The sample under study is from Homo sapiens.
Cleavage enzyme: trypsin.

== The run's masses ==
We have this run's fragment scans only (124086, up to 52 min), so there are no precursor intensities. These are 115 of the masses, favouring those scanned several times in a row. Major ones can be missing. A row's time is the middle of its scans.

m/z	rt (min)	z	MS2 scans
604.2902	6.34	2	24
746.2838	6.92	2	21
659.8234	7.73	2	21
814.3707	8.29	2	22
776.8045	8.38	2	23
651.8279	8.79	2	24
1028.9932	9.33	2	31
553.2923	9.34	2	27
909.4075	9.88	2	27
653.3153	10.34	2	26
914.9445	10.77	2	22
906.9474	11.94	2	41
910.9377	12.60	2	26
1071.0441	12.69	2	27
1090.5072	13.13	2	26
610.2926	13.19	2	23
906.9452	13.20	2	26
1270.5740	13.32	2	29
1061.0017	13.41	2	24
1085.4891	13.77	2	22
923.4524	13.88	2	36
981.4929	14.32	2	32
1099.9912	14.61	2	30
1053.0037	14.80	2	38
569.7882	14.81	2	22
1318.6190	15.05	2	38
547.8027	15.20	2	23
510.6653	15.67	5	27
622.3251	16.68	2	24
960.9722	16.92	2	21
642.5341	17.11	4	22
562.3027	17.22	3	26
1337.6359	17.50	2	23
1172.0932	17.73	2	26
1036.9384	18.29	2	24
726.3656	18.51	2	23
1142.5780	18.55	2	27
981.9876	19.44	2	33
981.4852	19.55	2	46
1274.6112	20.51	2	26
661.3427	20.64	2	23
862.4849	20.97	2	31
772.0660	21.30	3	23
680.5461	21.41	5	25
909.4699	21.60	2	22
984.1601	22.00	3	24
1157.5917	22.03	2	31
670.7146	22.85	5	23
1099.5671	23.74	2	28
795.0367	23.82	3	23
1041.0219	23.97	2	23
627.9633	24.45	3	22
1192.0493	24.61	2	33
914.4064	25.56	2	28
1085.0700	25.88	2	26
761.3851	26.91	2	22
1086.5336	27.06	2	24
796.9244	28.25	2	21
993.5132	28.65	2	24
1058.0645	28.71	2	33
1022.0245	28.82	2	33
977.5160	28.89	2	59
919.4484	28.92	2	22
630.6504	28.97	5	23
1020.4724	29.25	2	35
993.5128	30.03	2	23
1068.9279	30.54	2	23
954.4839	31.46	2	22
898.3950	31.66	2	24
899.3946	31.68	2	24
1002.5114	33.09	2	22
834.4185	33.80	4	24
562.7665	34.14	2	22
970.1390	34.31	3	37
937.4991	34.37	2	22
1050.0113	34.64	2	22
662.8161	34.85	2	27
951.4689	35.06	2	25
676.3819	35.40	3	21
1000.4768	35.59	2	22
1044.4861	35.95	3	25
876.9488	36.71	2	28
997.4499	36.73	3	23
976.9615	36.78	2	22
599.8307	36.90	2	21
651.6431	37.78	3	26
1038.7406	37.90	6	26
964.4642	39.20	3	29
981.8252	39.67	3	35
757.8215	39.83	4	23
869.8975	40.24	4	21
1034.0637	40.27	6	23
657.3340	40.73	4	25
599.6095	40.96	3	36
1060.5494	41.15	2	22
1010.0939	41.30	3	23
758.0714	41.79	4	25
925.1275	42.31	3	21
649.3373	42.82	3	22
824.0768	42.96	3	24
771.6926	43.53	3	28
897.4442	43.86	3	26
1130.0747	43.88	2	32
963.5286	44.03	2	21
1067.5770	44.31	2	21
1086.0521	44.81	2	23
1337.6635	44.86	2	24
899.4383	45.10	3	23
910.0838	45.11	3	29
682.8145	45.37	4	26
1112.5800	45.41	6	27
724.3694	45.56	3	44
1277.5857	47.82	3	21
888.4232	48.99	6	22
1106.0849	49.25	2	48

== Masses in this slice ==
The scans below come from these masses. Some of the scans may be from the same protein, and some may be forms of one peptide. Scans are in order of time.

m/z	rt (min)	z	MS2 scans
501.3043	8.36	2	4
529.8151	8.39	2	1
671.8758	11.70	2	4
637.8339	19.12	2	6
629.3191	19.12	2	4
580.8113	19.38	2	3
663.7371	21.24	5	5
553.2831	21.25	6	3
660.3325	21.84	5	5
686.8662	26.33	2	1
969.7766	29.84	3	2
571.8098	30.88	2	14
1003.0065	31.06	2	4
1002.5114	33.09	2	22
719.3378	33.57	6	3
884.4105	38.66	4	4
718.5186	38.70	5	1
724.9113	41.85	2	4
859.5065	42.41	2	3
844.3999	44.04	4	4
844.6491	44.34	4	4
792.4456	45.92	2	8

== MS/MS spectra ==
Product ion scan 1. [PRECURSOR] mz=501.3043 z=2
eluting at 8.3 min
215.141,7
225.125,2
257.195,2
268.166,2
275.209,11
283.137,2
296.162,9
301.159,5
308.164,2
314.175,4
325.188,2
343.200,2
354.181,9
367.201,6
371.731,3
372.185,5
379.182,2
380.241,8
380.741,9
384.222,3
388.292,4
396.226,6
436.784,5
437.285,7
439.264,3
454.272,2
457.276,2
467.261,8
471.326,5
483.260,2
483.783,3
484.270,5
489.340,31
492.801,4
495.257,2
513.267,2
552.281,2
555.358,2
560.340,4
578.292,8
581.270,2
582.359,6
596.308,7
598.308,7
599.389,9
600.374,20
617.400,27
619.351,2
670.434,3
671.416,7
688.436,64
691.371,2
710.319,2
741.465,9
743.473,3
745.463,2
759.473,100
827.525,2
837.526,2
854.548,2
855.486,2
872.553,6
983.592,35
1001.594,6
Candidates, best first:
1. ELAAQTIKK, near certain
Source protein: Inter-alpha-trypsin inhibitor heavy chain H1 (ITIH1, P19827)
Matched peaks:
a2	215.141
b2-H2O	225.125
y2-H2O	257.195
y2	275.209
b3-H2O	296.162
b3	314.175
int(QTI-H2O)	325.188
int(QTI)	343.200
b4-H2O	367.201
y7-NH3 2+	371.731
int(AAQT)	372.185
y7 2+	380.241
int(LAAQ)	384.222
y3	388.292
y8 2+	436.784
y4-H2O	471.326
y4	489.340
b5-H2O	495.257
b5	513.267
b6-H2O	596.308
y5-H2O	599.389
y5-NH3	600.374
y5	617.400
y6-H2O	670.434
y6-NH3	671.416
y6	688.436
y7-H2O	741.465
y7	759.473
y8-H2O	854.548
b8	855.486
y8	872.553
p	1001.594

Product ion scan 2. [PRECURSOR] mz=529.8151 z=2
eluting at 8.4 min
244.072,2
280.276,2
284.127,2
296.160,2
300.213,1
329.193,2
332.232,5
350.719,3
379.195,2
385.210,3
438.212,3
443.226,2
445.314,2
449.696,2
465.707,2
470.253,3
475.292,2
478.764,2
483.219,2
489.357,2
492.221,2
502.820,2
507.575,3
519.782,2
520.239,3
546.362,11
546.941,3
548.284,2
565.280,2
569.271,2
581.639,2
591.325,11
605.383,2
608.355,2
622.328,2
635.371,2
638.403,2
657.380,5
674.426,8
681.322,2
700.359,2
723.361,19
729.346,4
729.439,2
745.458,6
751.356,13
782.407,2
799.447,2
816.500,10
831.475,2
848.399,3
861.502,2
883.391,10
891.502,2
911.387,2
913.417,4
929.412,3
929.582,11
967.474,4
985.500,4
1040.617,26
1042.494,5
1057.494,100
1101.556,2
Compared with scan 1, this peptide measures about 57.02 Da heavier. Shifted by that mass: that scan's y2 to 332.232, y3 to 445.314, y4 to 546.362, y5 to 674.426, y6 to 745.458.
Candidates, best first:
1. ELAAQTIK(cam)K, likely
Source protein: Inter-alpha-trypsin inhibitor heavy chain H1 (ITIH1, P19827), if the peptide is right
Matched peaks:
b3-H2O	296.160
y2	332.232
b4	385.210
y3	445.314
y4	546.362
y5	674.426
y6	745.458
y7	816.500
y8	929.582

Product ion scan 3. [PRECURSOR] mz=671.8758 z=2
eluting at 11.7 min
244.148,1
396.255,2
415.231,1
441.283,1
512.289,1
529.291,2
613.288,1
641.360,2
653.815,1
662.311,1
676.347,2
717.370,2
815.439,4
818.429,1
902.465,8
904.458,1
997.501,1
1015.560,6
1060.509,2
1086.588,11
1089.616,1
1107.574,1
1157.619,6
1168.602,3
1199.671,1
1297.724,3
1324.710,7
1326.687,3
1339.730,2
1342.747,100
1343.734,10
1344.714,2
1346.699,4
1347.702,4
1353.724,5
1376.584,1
Candidates, best first:
1. K(cam)AAISGENAGLVR, long shot
2. (cam)-KAAISGENAGLVR, long shot
The fragments leave the site open.
Source protein: Inter-alpha-trypsin inhibitor heavy chain H1 (ITIH1, P19827), if the peptide is right
Matched peaks, taking the likeliest candidate:
b4	441.283
y8	815.439
y9	902.465
y10	1015.560
y11	1086.588
y12	1157.619
p	1342.747

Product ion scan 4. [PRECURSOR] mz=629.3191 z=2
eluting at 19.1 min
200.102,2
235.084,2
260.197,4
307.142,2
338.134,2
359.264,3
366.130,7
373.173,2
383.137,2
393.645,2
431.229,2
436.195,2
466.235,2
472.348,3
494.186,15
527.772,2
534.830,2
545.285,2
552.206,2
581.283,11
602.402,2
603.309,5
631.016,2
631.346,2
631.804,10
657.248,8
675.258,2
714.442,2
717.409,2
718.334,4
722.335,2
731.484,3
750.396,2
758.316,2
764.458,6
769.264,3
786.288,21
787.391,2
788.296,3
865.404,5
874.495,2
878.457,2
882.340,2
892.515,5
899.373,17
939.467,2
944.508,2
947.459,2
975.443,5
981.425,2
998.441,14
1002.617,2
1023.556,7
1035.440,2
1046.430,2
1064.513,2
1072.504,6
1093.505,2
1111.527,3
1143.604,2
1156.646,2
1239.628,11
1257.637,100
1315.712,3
Candidates, best first:
1. N(-nh3)HMQYEIVIK, likely
Source protein: Inter-alpha-trypsin inhibitor heavy chain H1 (ITIH1, P19827), if the peptide is right
Matched peaks:
b2	235.084
y2	260.197
a3	338.134
y3	359.264
b6 2+	393.645
y4	472.348
b4	494.186
b5	657.248
y6	764.458
b6-NH3	769.264
b6	786.288
y7-H2O	874.495
b7-NH3	882.340
y7	892.515
b7	899.373
b8-NH3	981.425
b8	998.441
y8	1023.556
b9-H2O	1093.505
b9	1111.527
y9-NH3	1143.604
p	1257.637

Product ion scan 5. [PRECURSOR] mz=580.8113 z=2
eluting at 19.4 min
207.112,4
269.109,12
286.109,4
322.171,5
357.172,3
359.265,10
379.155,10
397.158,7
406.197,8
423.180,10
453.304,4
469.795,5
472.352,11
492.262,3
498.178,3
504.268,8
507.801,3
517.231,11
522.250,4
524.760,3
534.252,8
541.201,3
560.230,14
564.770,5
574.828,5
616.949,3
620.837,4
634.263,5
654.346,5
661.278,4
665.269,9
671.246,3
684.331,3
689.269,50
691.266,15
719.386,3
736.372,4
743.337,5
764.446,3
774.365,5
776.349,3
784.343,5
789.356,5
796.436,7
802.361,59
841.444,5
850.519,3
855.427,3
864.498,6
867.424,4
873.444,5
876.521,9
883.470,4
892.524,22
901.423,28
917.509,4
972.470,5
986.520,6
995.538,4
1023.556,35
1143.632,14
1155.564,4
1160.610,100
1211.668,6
Candidates, best first:
1. HMQYEIVIK, near certain
Source protein: Inter-alpha-trypsin inhibitor heavy chain H1 (ITIH1, P19827)
Matched peaks:
b2	269.109
y3	359.265
b3-H2O	379.155
b3	397.158
int(YEI)	406.197
y4	472.352
b4	560.230
a5	661.278
b5	689.269
y6	764.446
a6	774.365
b6-H2O	784.343
b6	802.361
y7	892.524
b7	901.423
y8	1023.556
p	1160.610

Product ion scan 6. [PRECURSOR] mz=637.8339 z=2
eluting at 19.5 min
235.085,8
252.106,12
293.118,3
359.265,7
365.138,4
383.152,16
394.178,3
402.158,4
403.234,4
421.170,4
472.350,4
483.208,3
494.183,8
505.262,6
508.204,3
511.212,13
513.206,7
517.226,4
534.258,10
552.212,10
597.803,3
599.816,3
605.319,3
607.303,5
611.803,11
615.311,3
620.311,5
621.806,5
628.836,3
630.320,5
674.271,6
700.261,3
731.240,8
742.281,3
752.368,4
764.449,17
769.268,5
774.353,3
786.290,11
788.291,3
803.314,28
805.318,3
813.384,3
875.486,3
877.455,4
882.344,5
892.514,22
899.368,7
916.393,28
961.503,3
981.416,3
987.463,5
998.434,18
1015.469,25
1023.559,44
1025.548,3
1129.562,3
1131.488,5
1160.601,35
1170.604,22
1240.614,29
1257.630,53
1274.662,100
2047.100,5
Against scan 5, the neutral mass is about 114.05 Da heavier. The peaks in common include scan 5's y3, y4, y6, y7 and y8. Moved by the same mass: that scan's b2 to 383.152 (b3 here), b3 to 511.212 (b4 here), b4 to 674.271 (b5 here), b5 to 803.314 (b6 here), b6 to 916.393 (b7 here).
Candidates, best first:
1. NHMQYEIVIK, near certain
Source protein: Inter-alpha-trypsin inhibitor heavy chain H1 (ITIH1, P19827)
Matched peaks:
b2-NH3	235.085
b2	252.106
y3	359.265
b3-H2O	365.138
b3	383.152
b6 2+	402.158
int(QYE)	421.170
y4	472.350
b4-NH3	494.183
int(YEIV)	505.262
b4	511.212
int(QYEI)	534.258
int(MQYE)	552.212
p-H2O 2+	628.836
b5	674.271
y6	764.449
b6-NH3	786.290
b6	803.314
y7-NH3	875.486
y7	892.514
b7-NH3	899.368
b7	916.393
b8-NH3	998.434
b8	1015.469
y8	1023.559
y9	1160.601
p	1274.662

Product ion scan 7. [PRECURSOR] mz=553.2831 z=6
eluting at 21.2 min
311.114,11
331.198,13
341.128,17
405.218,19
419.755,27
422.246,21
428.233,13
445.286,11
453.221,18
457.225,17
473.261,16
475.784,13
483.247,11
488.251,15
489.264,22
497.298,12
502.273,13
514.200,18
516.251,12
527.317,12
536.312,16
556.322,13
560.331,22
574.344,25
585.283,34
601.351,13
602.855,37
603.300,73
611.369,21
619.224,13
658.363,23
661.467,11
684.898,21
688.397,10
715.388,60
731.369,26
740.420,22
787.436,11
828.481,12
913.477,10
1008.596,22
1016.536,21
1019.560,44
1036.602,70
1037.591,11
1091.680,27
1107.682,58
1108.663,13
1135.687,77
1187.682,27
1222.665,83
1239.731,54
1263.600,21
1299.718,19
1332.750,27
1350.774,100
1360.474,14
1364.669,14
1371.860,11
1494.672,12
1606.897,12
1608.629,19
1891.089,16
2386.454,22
Candidates, best first:
1. KGHVLFRPTVSQQQSC(cam)PTC(cam)STSLLNGHFK, very likely
Source protein: Inter-alpha-trypsin inhibitor heavy chain H1 (ITIH1, P19827)
Matched peaks:
b4-NH3	405.218
b7 2+	419.755
b4	422.246
y5-NH3	585.283
b11-H2O 2+	602.855
y6	715.388
y13 2+	731.369
y7	828.481
y9	1016.536
b9-NH3	1019.560
b9	1036.602
a10	1107.682
b10	1135.687
y11	1263.600
b12-H2O	1332.750
b12	1350.774
y12	1364.669
b14	1606.897

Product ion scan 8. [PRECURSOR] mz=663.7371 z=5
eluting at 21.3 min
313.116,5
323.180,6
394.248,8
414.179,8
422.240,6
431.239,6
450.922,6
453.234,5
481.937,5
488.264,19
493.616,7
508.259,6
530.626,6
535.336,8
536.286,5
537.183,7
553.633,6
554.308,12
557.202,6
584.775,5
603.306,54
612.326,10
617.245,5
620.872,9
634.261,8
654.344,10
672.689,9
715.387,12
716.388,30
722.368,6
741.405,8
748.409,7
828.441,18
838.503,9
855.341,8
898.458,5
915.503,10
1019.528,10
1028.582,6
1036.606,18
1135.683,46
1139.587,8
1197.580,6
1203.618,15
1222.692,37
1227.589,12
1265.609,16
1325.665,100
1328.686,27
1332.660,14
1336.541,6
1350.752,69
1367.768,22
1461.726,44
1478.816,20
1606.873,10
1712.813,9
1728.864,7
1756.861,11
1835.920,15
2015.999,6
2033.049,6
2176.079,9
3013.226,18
The same neutral mass as scan 7, at another charge and at about the same time. The peaks in common include scan 7's b9, b10, b12, b14 and y6.
Candidates, best first:
1. KGHVLFRPTVSQQQSC(cam)PTC(cam)STSLLNGHFK, near certain
Source protein: Inter-alpha-trypsin inhibitor heavy chain H1 (ITIH1, P19827)
Matched peaks:
b3	323.180
y3	431.239
b12 3+	450.922
y4	488.264
b13 3+	493.616
b5	535.336
y6	715.387
y13-H2O 2+	722.368
b7	838.503
y8	915.503
b9	1036.606
b10	1135.683
b11	1222.692
b12	1350.752
y13	1461.726
b13	1478.816
b14	1606.873
b16-H2O	1835.920

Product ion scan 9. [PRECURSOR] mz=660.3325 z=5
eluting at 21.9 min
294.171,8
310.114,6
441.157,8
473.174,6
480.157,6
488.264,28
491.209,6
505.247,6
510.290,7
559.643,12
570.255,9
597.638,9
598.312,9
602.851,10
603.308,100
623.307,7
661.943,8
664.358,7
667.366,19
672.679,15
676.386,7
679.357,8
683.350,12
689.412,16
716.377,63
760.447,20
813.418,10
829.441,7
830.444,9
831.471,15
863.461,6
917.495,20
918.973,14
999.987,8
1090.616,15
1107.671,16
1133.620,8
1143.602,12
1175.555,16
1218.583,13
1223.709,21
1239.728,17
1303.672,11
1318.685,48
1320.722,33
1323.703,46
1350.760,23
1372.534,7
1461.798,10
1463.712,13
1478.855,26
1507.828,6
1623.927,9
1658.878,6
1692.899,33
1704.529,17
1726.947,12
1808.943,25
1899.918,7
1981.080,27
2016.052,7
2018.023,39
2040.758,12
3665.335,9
Candidates, best first: unassigned

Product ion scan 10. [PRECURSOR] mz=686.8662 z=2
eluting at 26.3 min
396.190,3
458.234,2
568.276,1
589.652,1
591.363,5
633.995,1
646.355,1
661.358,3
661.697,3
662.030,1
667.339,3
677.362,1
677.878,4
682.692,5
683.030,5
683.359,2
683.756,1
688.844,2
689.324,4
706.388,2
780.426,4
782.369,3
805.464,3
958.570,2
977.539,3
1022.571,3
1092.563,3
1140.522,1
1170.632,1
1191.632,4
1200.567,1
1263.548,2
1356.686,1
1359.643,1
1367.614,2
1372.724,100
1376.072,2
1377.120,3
Candidates, best first: no peptide assigned

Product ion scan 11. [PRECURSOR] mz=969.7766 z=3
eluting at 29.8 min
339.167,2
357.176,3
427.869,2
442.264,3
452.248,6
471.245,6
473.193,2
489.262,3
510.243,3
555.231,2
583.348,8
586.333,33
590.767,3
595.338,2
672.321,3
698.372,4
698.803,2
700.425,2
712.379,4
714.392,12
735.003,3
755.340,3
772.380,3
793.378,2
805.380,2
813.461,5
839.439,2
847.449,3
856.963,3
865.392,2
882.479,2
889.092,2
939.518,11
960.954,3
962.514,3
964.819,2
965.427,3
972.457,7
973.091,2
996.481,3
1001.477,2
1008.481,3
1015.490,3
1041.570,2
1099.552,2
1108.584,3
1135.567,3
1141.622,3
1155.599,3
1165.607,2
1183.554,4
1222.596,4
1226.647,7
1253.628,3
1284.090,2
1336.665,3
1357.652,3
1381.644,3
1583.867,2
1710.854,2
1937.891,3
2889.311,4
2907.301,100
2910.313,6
Candidates, best first: unidentified

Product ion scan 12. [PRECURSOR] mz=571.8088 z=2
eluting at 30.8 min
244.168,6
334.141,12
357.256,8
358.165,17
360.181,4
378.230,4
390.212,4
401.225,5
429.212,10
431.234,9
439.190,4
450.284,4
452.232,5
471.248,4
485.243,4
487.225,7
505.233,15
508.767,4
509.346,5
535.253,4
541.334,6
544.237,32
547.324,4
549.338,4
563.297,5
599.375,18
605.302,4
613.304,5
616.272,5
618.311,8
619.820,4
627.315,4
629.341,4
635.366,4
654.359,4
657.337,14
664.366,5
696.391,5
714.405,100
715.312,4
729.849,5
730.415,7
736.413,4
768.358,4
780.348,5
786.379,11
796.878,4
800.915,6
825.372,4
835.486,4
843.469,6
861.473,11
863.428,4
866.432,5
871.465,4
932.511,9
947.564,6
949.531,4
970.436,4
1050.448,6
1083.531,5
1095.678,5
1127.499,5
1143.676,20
Candidates, best first: none found

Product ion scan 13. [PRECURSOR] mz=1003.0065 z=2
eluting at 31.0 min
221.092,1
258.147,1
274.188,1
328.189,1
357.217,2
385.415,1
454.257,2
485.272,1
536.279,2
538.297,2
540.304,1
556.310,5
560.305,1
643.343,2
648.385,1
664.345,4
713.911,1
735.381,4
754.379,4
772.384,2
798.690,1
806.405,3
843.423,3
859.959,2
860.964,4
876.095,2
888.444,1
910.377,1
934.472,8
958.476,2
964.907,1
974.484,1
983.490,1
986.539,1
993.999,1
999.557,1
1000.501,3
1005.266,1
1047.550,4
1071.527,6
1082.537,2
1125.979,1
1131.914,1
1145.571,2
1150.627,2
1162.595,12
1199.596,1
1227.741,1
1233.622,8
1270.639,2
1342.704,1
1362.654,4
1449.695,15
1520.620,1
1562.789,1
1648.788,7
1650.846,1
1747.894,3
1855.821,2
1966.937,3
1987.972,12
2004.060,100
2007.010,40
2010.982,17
Candidates, best first:
1. GSLVQASEAN(deam)LQAAQDFVR, near certain
Source protein: Inter-alpha-trypsin inhibitor heavy chain H1 (ITIH1, P19827)
Matched peaks:
b3	258.147
y2	274.188
b4	357.217
b5	485.272
y4	536.279
b6-H2O	538.297
b6	556.310
b7	643.343
y5	664.345
y6	735.381
b8-H2O	754.379
b8	772.384
y7	806.405
b9	843.423
y8	934.472
y18 2+	974.484
p-H2O 2+	993.999
y9	1047.550
b11	1071.527
y10-NH3	1145.571
y10	1162.595
b12	1199.596
y11	1233.622
b13	1270.639
y12	1362.654
y13	1449.695
y15	1648.788
y16	1747.894

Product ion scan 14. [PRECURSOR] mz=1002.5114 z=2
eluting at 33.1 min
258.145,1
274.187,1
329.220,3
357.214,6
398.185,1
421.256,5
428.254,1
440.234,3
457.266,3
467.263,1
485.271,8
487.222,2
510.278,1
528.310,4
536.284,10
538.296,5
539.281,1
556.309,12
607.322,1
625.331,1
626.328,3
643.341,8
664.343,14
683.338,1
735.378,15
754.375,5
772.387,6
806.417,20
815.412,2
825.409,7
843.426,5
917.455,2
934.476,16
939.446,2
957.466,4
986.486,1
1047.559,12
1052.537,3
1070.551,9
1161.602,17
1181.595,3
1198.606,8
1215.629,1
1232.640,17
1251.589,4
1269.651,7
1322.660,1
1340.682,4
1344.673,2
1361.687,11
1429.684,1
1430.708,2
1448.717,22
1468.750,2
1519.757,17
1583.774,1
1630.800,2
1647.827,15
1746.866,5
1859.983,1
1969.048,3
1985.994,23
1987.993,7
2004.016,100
Relative to scan 13, the neutral mass is about 0.99 Da lighter. Shared peaks include scan 13's b9, y2, y4, y5, y6, y7, y8 and y9. Shifted by that mass: scan 13's b11 to 1070.551, b12 to 1198.606, b13 to 1269.651, y10 to 1161.602, y11 to 1232.640.
Candidates, best first:
1. GSLVQASEANLQAAQDFVR, near certain
Source protein: Inter-alpha-trypsin inhibitor heavy chain H1 (ITIH1, P19827)
Matched peaks:
b3	258.145
y2	274.187
a4	329.220
b4	357.214
y3	421.256
int(SLVQ)	428.254
b5-H2O	467.263
b5	485.271
y4	536.284
b6-H2O	538.296
b6-NH3	539.281
b6	556.309
b7-H2O	625.331
b7	643.341
y5	664.343
y6	735.378
b8-H2O	754.375
b8	772.387
y7	806.417
y15-H2O 2+	815.412
b9-H2O	825.409
b9	843.426
y8-NH3	917.455
y8	934.476
b10-H2O	939.446
b10	957.466
y9	1047.559
b11-H2O	1052.537
b11	1070.551
y10	1161.602
b12-NH3	1181.595
b12	1198.606
y11-NH3	1215.629
y11	1232.640
b13	1269.651
b14-H2O	1322.660
b14	1340.682
y12-NH3	1344.673
y12	1361.687
y13-H2O	1430.708
y13	1448.717
b15	1468.750
y14	1519.757
b16	1583.774
y15-NH3	1630.800
y15	1647.827
y16	1746.866
y17	1859.983
p	2004.016

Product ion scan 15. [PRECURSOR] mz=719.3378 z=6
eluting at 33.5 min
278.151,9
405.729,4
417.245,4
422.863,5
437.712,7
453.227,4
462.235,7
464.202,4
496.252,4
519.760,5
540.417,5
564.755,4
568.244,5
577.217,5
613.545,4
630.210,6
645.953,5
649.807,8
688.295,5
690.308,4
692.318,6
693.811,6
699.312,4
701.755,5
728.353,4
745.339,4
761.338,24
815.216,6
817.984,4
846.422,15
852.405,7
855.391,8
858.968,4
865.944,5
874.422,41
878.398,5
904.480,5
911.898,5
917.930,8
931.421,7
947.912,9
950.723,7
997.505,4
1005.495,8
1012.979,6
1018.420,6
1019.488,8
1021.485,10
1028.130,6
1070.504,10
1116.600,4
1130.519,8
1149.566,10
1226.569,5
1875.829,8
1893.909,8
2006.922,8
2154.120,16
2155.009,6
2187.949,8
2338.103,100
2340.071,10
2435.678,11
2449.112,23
Candidates, best first:
1. FRC(cam)PEALFQPSFLGMESC(cam)GIHETTFNSIM(ox)KC(cam)DVDIR via the M+2 peak, long shot
2. FRC(cam)PEALFQPSFLGM(ox)ESC(cam)GIHETTFNSIMKC(cam)DVDIR via the M+2 peak, long shot
3. FRC(cam)PEALFQP(ox)SFLGMESC(cam)GIHETTFNSIMKC(cam)DVDIR via the M+2 peak, long shot
The fragments leave the site open.
Source protein: Actin, cytoplasmic 2 (ACTG1, P63261) (or a close relative), if the peptide is right
Matched peaks, taking the likeliest candidate:
b7 2+	437.712
y7 2+	453.227
b3	464.202
b5	690.308
b6	761.338
a7	846.422
b7	874.422
b8	1021.485
b9	1149.566

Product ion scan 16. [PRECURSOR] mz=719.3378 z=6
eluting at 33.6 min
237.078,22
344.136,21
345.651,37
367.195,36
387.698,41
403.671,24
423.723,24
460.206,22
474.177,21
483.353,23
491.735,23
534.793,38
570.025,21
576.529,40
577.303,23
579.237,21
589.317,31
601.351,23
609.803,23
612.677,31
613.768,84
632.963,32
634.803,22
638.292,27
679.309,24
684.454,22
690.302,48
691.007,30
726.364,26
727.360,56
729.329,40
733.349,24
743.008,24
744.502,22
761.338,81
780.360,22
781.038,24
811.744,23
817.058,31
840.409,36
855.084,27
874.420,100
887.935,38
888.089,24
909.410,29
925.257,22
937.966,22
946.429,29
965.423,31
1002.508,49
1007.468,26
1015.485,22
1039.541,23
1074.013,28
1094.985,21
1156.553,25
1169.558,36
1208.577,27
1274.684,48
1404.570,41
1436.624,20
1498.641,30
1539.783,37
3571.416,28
Candidates, best first:
1. FRC(cam)PEALFQPSFLGMESC(cam)GIHETTFNSIM(ox)KC(cam)DVDIR via the M+2 peak, long shot
2. FRC(cam)PEALFQPSFLGM(ox)ESC(cam)GIHETTFNSIMKC(cam)DVDIR via the M+2 peak, long shot
3. FRC(cam)PEALFQP(ox)SFLGMESC(cam)GIHETTFNSIMKC(cam)DVDIR via the M+2 peak, long shot
The fragments leave the site open.
Source protein: Actin, cytoplasmic 2 (ACTG1, P63261) (or a close relative), if the peptide is right
Matched peaks, taking the likeliest candidate:
b5 2+	345.651
b5	690.302
a6	733.349
b6	761.338
b7	874.420

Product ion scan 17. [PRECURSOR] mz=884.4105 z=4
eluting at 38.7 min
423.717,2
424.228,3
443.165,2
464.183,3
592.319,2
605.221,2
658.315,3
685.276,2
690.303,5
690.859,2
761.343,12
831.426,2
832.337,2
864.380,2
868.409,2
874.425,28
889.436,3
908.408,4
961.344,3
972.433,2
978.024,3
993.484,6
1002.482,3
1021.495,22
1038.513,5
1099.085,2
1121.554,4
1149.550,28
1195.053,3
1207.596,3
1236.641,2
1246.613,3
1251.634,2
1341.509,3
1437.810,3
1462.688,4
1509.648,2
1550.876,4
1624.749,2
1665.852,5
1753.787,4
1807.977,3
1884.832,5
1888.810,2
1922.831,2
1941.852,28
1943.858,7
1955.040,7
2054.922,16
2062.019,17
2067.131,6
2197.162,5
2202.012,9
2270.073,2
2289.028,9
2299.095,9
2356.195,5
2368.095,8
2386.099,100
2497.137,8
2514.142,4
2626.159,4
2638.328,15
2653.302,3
Candidates, best first:
1. FRC(cam)PEALFQPSFLGMESC(cam)GIHETTFNSIMK, very likely
Source protein: Actin, cytoplasmic 2 (ACTG1, P63261) (or a close relative)
Matched peaks:
y5	592.319
b11-H2O 2+	658.315
b5	690.303
b6	761.343
b7	874.425
b8	1021.495
a9	1121.554
b9	1149.550
y10	1207.596
b10	1246.613
b12-H2O	1462.688
y14	1624.749
y15	1753.787
y16	1884.832
y17	1941.852
y18	2054.922
y19	2202.012
y20	2289.028
y21-H2O	2368.095
y21	2386.099
y22-NH3	2497.137
y22	2514.142

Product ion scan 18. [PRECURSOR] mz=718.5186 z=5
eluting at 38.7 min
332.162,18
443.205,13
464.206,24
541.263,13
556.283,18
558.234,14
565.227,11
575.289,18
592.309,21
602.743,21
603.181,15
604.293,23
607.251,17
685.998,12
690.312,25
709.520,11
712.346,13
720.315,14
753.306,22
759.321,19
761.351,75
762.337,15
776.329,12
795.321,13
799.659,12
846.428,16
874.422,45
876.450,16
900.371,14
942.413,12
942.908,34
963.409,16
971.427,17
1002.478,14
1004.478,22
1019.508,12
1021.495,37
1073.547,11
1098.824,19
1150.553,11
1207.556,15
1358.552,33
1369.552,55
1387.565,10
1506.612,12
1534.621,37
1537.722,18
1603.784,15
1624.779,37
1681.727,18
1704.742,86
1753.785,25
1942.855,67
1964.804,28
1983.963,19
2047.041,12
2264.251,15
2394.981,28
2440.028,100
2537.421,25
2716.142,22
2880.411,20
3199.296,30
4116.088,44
Candidates, best first:
1. FRC(cam)PEALFQPSFLGM(ox)ESC(cam)GIHETTFNSIMK with a calcium ion in place of two protons (+37.947 Da); the site is not settled, long shot
2. FRC(cam)PEALFQP(ox)SFLGMESC(cam)GIHETTFNSIMK with a calcium ion in place of two protons (+37.947 Da) (unlocalised), long shot
The fragments leave the site open.
Source protein: Actin, cytoplasmic 2 (ACTG1, P63261) (or a close relative), if the peptide is right
Matched peaks, taking the likeliest candidate:
int(PSF)	332.162
b3	464.206
b9 2+	575.289
y5	592.309
y10 2+	604.293
b5	690.312
b6	761.351
a7	846.428
b7	874.422
b8-NH3	1004.478
b8	1021.495
y10	1207.556
y13	1537.722
b16	1964.804
y21	2440.028

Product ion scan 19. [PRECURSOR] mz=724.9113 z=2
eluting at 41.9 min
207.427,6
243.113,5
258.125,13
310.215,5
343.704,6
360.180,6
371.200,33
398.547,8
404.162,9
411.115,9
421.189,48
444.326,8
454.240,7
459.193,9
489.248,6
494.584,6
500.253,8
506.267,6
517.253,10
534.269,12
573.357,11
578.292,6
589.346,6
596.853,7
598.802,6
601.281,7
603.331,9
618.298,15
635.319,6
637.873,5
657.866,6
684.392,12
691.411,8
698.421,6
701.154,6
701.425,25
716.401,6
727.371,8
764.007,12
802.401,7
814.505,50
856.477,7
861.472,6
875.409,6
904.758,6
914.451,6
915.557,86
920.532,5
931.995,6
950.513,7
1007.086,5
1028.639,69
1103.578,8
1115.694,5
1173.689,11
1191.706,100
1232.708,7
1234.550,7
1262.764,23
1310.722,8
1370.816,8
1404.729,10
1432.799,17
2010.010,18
Candidates, best first:
1. WAYLTIQELLAK, near certain
Source protein: Inter-alpha-trypsin inhibitor heavy chain H1 (ITIH1, P19827)
Matched peaks:
b2	258.125
b3	421.189
y4	444.326
b4	534.269
y5	573.357
b5	635.319
y6-NH3	684.392
y6	701.425
p-NH3 2+	716.401
y7	814.505
y8	915.557
y9	1028.639
y10-H2O	1173.689
y10	1191.706

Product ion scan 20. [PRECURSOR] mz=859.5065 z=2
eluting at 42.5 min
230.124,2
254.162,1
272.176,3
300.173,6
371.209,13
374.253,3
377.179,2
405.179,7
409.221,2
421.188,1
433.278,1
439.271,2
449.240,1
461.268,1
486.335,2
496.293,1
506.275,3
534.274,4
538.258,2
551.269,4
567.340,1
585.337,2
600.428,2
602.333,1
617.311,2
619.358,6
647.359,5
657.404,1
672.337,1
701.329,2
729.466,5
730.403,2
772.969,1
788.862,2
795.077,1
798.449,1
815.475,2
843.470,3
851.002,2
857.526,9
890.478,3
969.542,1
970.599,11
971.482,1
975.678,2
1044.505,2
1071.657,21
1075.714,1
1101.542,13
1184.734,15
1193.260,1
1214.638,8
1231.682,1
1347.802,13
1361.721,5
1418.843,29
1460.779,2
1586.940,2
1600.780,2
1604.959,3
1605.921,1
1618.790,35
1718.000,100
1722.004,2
Candidates, best first:
1. LWAYLTIQELLAKR, near certain
Source protein: Inter-alpha-trypsin inhibitor heavy chain H1 (ITIH1, P19827)
Matched peaks:
a2	272.176
b2	300.173
b3	371.209
y3	374.253
int(WAY)	421.188
int(AYLT)	449.240
a4	506.275
b4	534.274
y5	600.428
b5	647.359
y6	729.466
b6-H2O	730.403
p-NH3 2+	851.002
y7	857.526
y8	970.599
y9	1071.657
y10	1184.734
b10	1231.682
y11	1347.802
y12	1418.843
p	1718.000

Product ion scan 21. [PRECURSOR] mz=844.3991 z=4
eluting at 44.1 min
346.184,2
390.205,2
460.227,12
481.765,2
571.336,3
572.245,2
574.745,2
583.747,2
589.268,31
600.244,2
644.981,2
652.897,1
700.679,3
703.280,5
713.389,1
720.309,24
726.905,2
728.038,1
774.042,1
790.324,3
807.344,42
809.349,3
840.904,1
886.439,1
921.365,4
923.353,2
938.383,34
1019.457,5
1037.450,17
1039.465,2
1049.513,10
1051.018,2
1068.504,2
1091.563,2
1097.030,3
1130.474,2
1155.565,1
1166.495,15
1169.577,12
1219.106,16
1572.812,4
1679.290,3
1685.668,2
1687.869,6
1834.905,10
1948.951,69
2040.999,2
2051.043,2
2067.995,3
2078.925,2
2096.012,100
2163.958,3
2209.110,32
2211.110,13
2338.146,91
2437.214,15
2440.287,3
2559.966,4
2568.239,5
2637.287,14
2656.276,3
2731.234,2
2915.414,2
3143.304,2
Candidates, best first:
1. GRFPLYNLGFGHNVDFNFLEVMSMENNGR, very likely
Source protein: Inter-alpha-trypsin inhibitor heavy chain H1 (ITIH1, P19827)
Matched peaks:
y3	346.184
int(FLE)	390.205
y4	460.227
b5	571.336
y5-NH3	572.245
y10-H2O 2+	574.745
y10 2+	583.747
y5	589.268
y6-NH3	703.280
y6	720.309
y7-NH3	790.324
y7	807.344
y8-NH3	921.365
y8	938.383
y9	1037.450
y10	1166.495
b20 2+	1169.577
b21 2+	1219.106
b14	1572.812
b16	1834.905
b17	1948.951
b18	2096.012
b19	2209.110
b20	2338.146
b21	2437.214
b22	2568.239
b23-H2O	2637.287

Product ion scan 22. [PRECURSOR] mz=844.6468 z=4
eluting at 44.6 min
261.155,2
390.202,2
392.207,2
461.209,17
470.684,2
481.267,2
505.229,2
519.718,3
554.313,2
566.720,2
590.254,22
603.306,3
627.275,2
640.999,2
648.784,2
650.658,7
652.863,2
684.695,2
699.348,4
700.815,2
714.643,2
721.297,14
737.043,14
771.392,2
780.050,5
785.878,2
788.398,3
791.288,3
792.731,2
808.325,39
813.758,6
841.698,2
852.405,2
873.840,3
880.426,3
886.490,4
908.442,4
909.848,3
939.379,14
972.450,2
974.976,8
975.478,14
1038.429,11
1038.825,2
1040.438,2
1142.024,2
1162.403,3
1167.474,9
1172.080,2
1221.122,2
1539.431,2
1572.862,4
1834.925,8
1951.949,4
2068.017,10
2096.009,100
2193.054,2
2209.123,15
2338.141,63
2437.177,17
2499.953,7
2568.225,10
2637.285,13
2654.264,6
Compared with scan 21, this peptide measures about 0.99 Da heavier. The peaks in common include that scan's b16, b18, b19, b20, b21 and b22. Moved by the same mass: scan 21's y4 to 461.209, y5 to 590.254, y6 to 721.297, y7 to 808.325, y8 to 939.379.
Candidates, best first:
1. GRFPLYNLGFGHNVDFNFLEVMSMENN(deam)GR, likely
2. GRFPLYNLGFGHNVDFNFLEVMSMEN(deam)NGR, long shot
The fragments leave the site open.
Source protein: Inter-alpha-trypsin inhibitor heavy chain H1 (ITIH1, P19827)
Matched peaks, taking the likeliest candidate:
int(FLE)	390.202
y4	461.209
b8 2+	481.267
y9 2+	519.718
b5-NH3	554.313
y5	590.254
b11-NH3 2+	603.306
b18 3+	699.348
y6	721.297
b19 3+	737.043
b20 3+	780.050
y7-NH3	791.288
y7	808.325
y8	939.379
b25 3+	972.450
b17 2+	974.976
b17 2+ isotope	975.478
y9	1038.429
y10	1167.474
b16	1834.925
a18	2068.017
b18	2096.009
b19	2209.123
b20	2338.141
b21	2437.177
b22	2568.225
b23-H2O	2637.285

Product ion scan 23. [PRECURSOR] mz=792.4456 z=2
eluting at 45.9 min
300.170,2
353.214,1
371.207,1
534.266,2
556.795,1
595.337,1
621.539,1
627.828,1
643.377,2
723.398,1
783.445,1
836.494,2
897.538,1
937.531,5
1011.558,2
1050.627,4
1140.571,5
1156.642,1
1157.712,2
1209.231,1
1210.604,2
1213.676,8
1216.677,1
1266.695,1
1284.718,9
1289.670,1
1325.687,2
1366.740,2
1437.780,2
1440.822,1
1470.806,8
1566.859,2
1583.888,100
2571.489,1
Against scan 20, this peptide measures about 134.12 Da lighter. Shared peaks include that scan's b2, b3 and b4. Moved by the same mass: that scan's y6 to 595.337 (y5 here), y7 to 723.398 (y6 here), y8 to 836.494 (y7 here), y9 to 937.531 (y8 here), y10 to 1050.627 (y9 here).
Candidates, best first:
1. LWAYLTIQELLAK, carrying a sodium ion in place of a proton (+21.982 Da) at an undetermined site, very likely
Source protein: Inter-alpha-trypsin inhibitor heavy chain H1 (ITIH1, P19827)
Matched peaks:
b2	300.170
b3	371.207
b4	534.266
y5	595.337
y6	723.398
p-H2O 2+	783.445
y7	836.494
y8	937.531
y9	1050.627
b9	1140.571
y10	1213.676
y11-H2O	1266.695
y11	1284.718
b11	1366.740
b12	1437.780
y12	1470.806
p	1583.888

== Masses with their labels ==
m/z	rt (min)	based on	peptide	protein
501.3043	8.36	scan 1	ELAAQTIKK	ITIH1
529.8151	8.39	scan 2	ELAAQTIK(cam)K (uncertain)	ITIH1, if the peptide is right
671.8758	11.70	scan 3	K(cam)AAISGENAGLVR (only a guess)	ITIH1, if the peptide is right
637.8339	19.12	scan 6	NHMQYEIVIK	ITIH1
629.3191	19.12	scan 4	N(-nh3)HMQYEIVIK (uncertain)	ITIH1, if the peptide is right
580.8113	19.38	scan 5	HMQYEIVIK	ITIH1
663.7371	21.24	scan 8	KGHVLFRPTVSQQQSC(cam)PTC(cam)STSLLNGHFK	ITIH1
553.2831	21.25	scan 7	KGHVLFRPTVSQQQSC(cam)PTC(cam)STSLLNGHFK	ITIH1
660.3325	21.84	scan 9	unlabelled	-
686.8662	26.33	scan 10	unlabelled	-
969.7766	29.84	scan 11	unlabelled	-
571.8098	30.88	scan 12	unlabelled	-
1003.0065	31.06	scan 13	GSLVQASEAN(deam)LQAAQDFVR	ITIH1
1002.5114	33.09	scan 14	GSLVQASEANLQAAQDFVR	ITIH1
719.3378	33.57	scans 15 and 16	FRC(cam)PEALFQPSFLGMESC(cam)GIHETTFNSIM(ox)KC(cam)DVDIR via the M+2 peak (only a guess)	ACTG1 (or a close relative), if the peptide is right
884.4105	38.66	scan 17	FRC(cam)PEALFQPSFLGMESC(cam)GIHETTFNSIMK	ACTG1 (or a close relative)
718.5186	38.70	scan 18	FRC(cam)PEALFQPSFLGM(ox)ESC(cam)GIHETTFNSIMK plus a calcium ion in place of two protons (+37.947 Da), site not determined (only a guess)	ACTG1 (or a close relative), if the peptide is right
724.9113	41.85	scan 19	WAYLTIQELLAK	ITIH1
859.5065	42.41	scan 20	LWAYLTIQELLAKR	ITIH1
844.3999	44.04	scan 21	GRFPLYNLGFGHNVDFNFLEVMSMENNGR	ITIH1
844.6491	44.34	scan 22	GRFPLYNLGFGHNVDFNFLEVMSMENN(deam)GR (site uncertain)	ITIH1
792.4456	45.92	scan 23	LWAYLTIQELLAK with a sodium ion in place of a proton (+21.982 Da) (unlocalised)	ITIH1

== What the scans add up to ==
- Scans 1, 5, 6, 7, 8, 13, 14, 19, 20, 21, 22 and 23: 9 peptides of Inter-alpha-trypsin inhibitor heavy chain H1 (ITIH1, P19827). These scans cover residues 171-180, 215-223, 229-257, 342-360, 426-454 and 565-578 of its 911 residues. Scans 2, 3 and 4 may belong here too.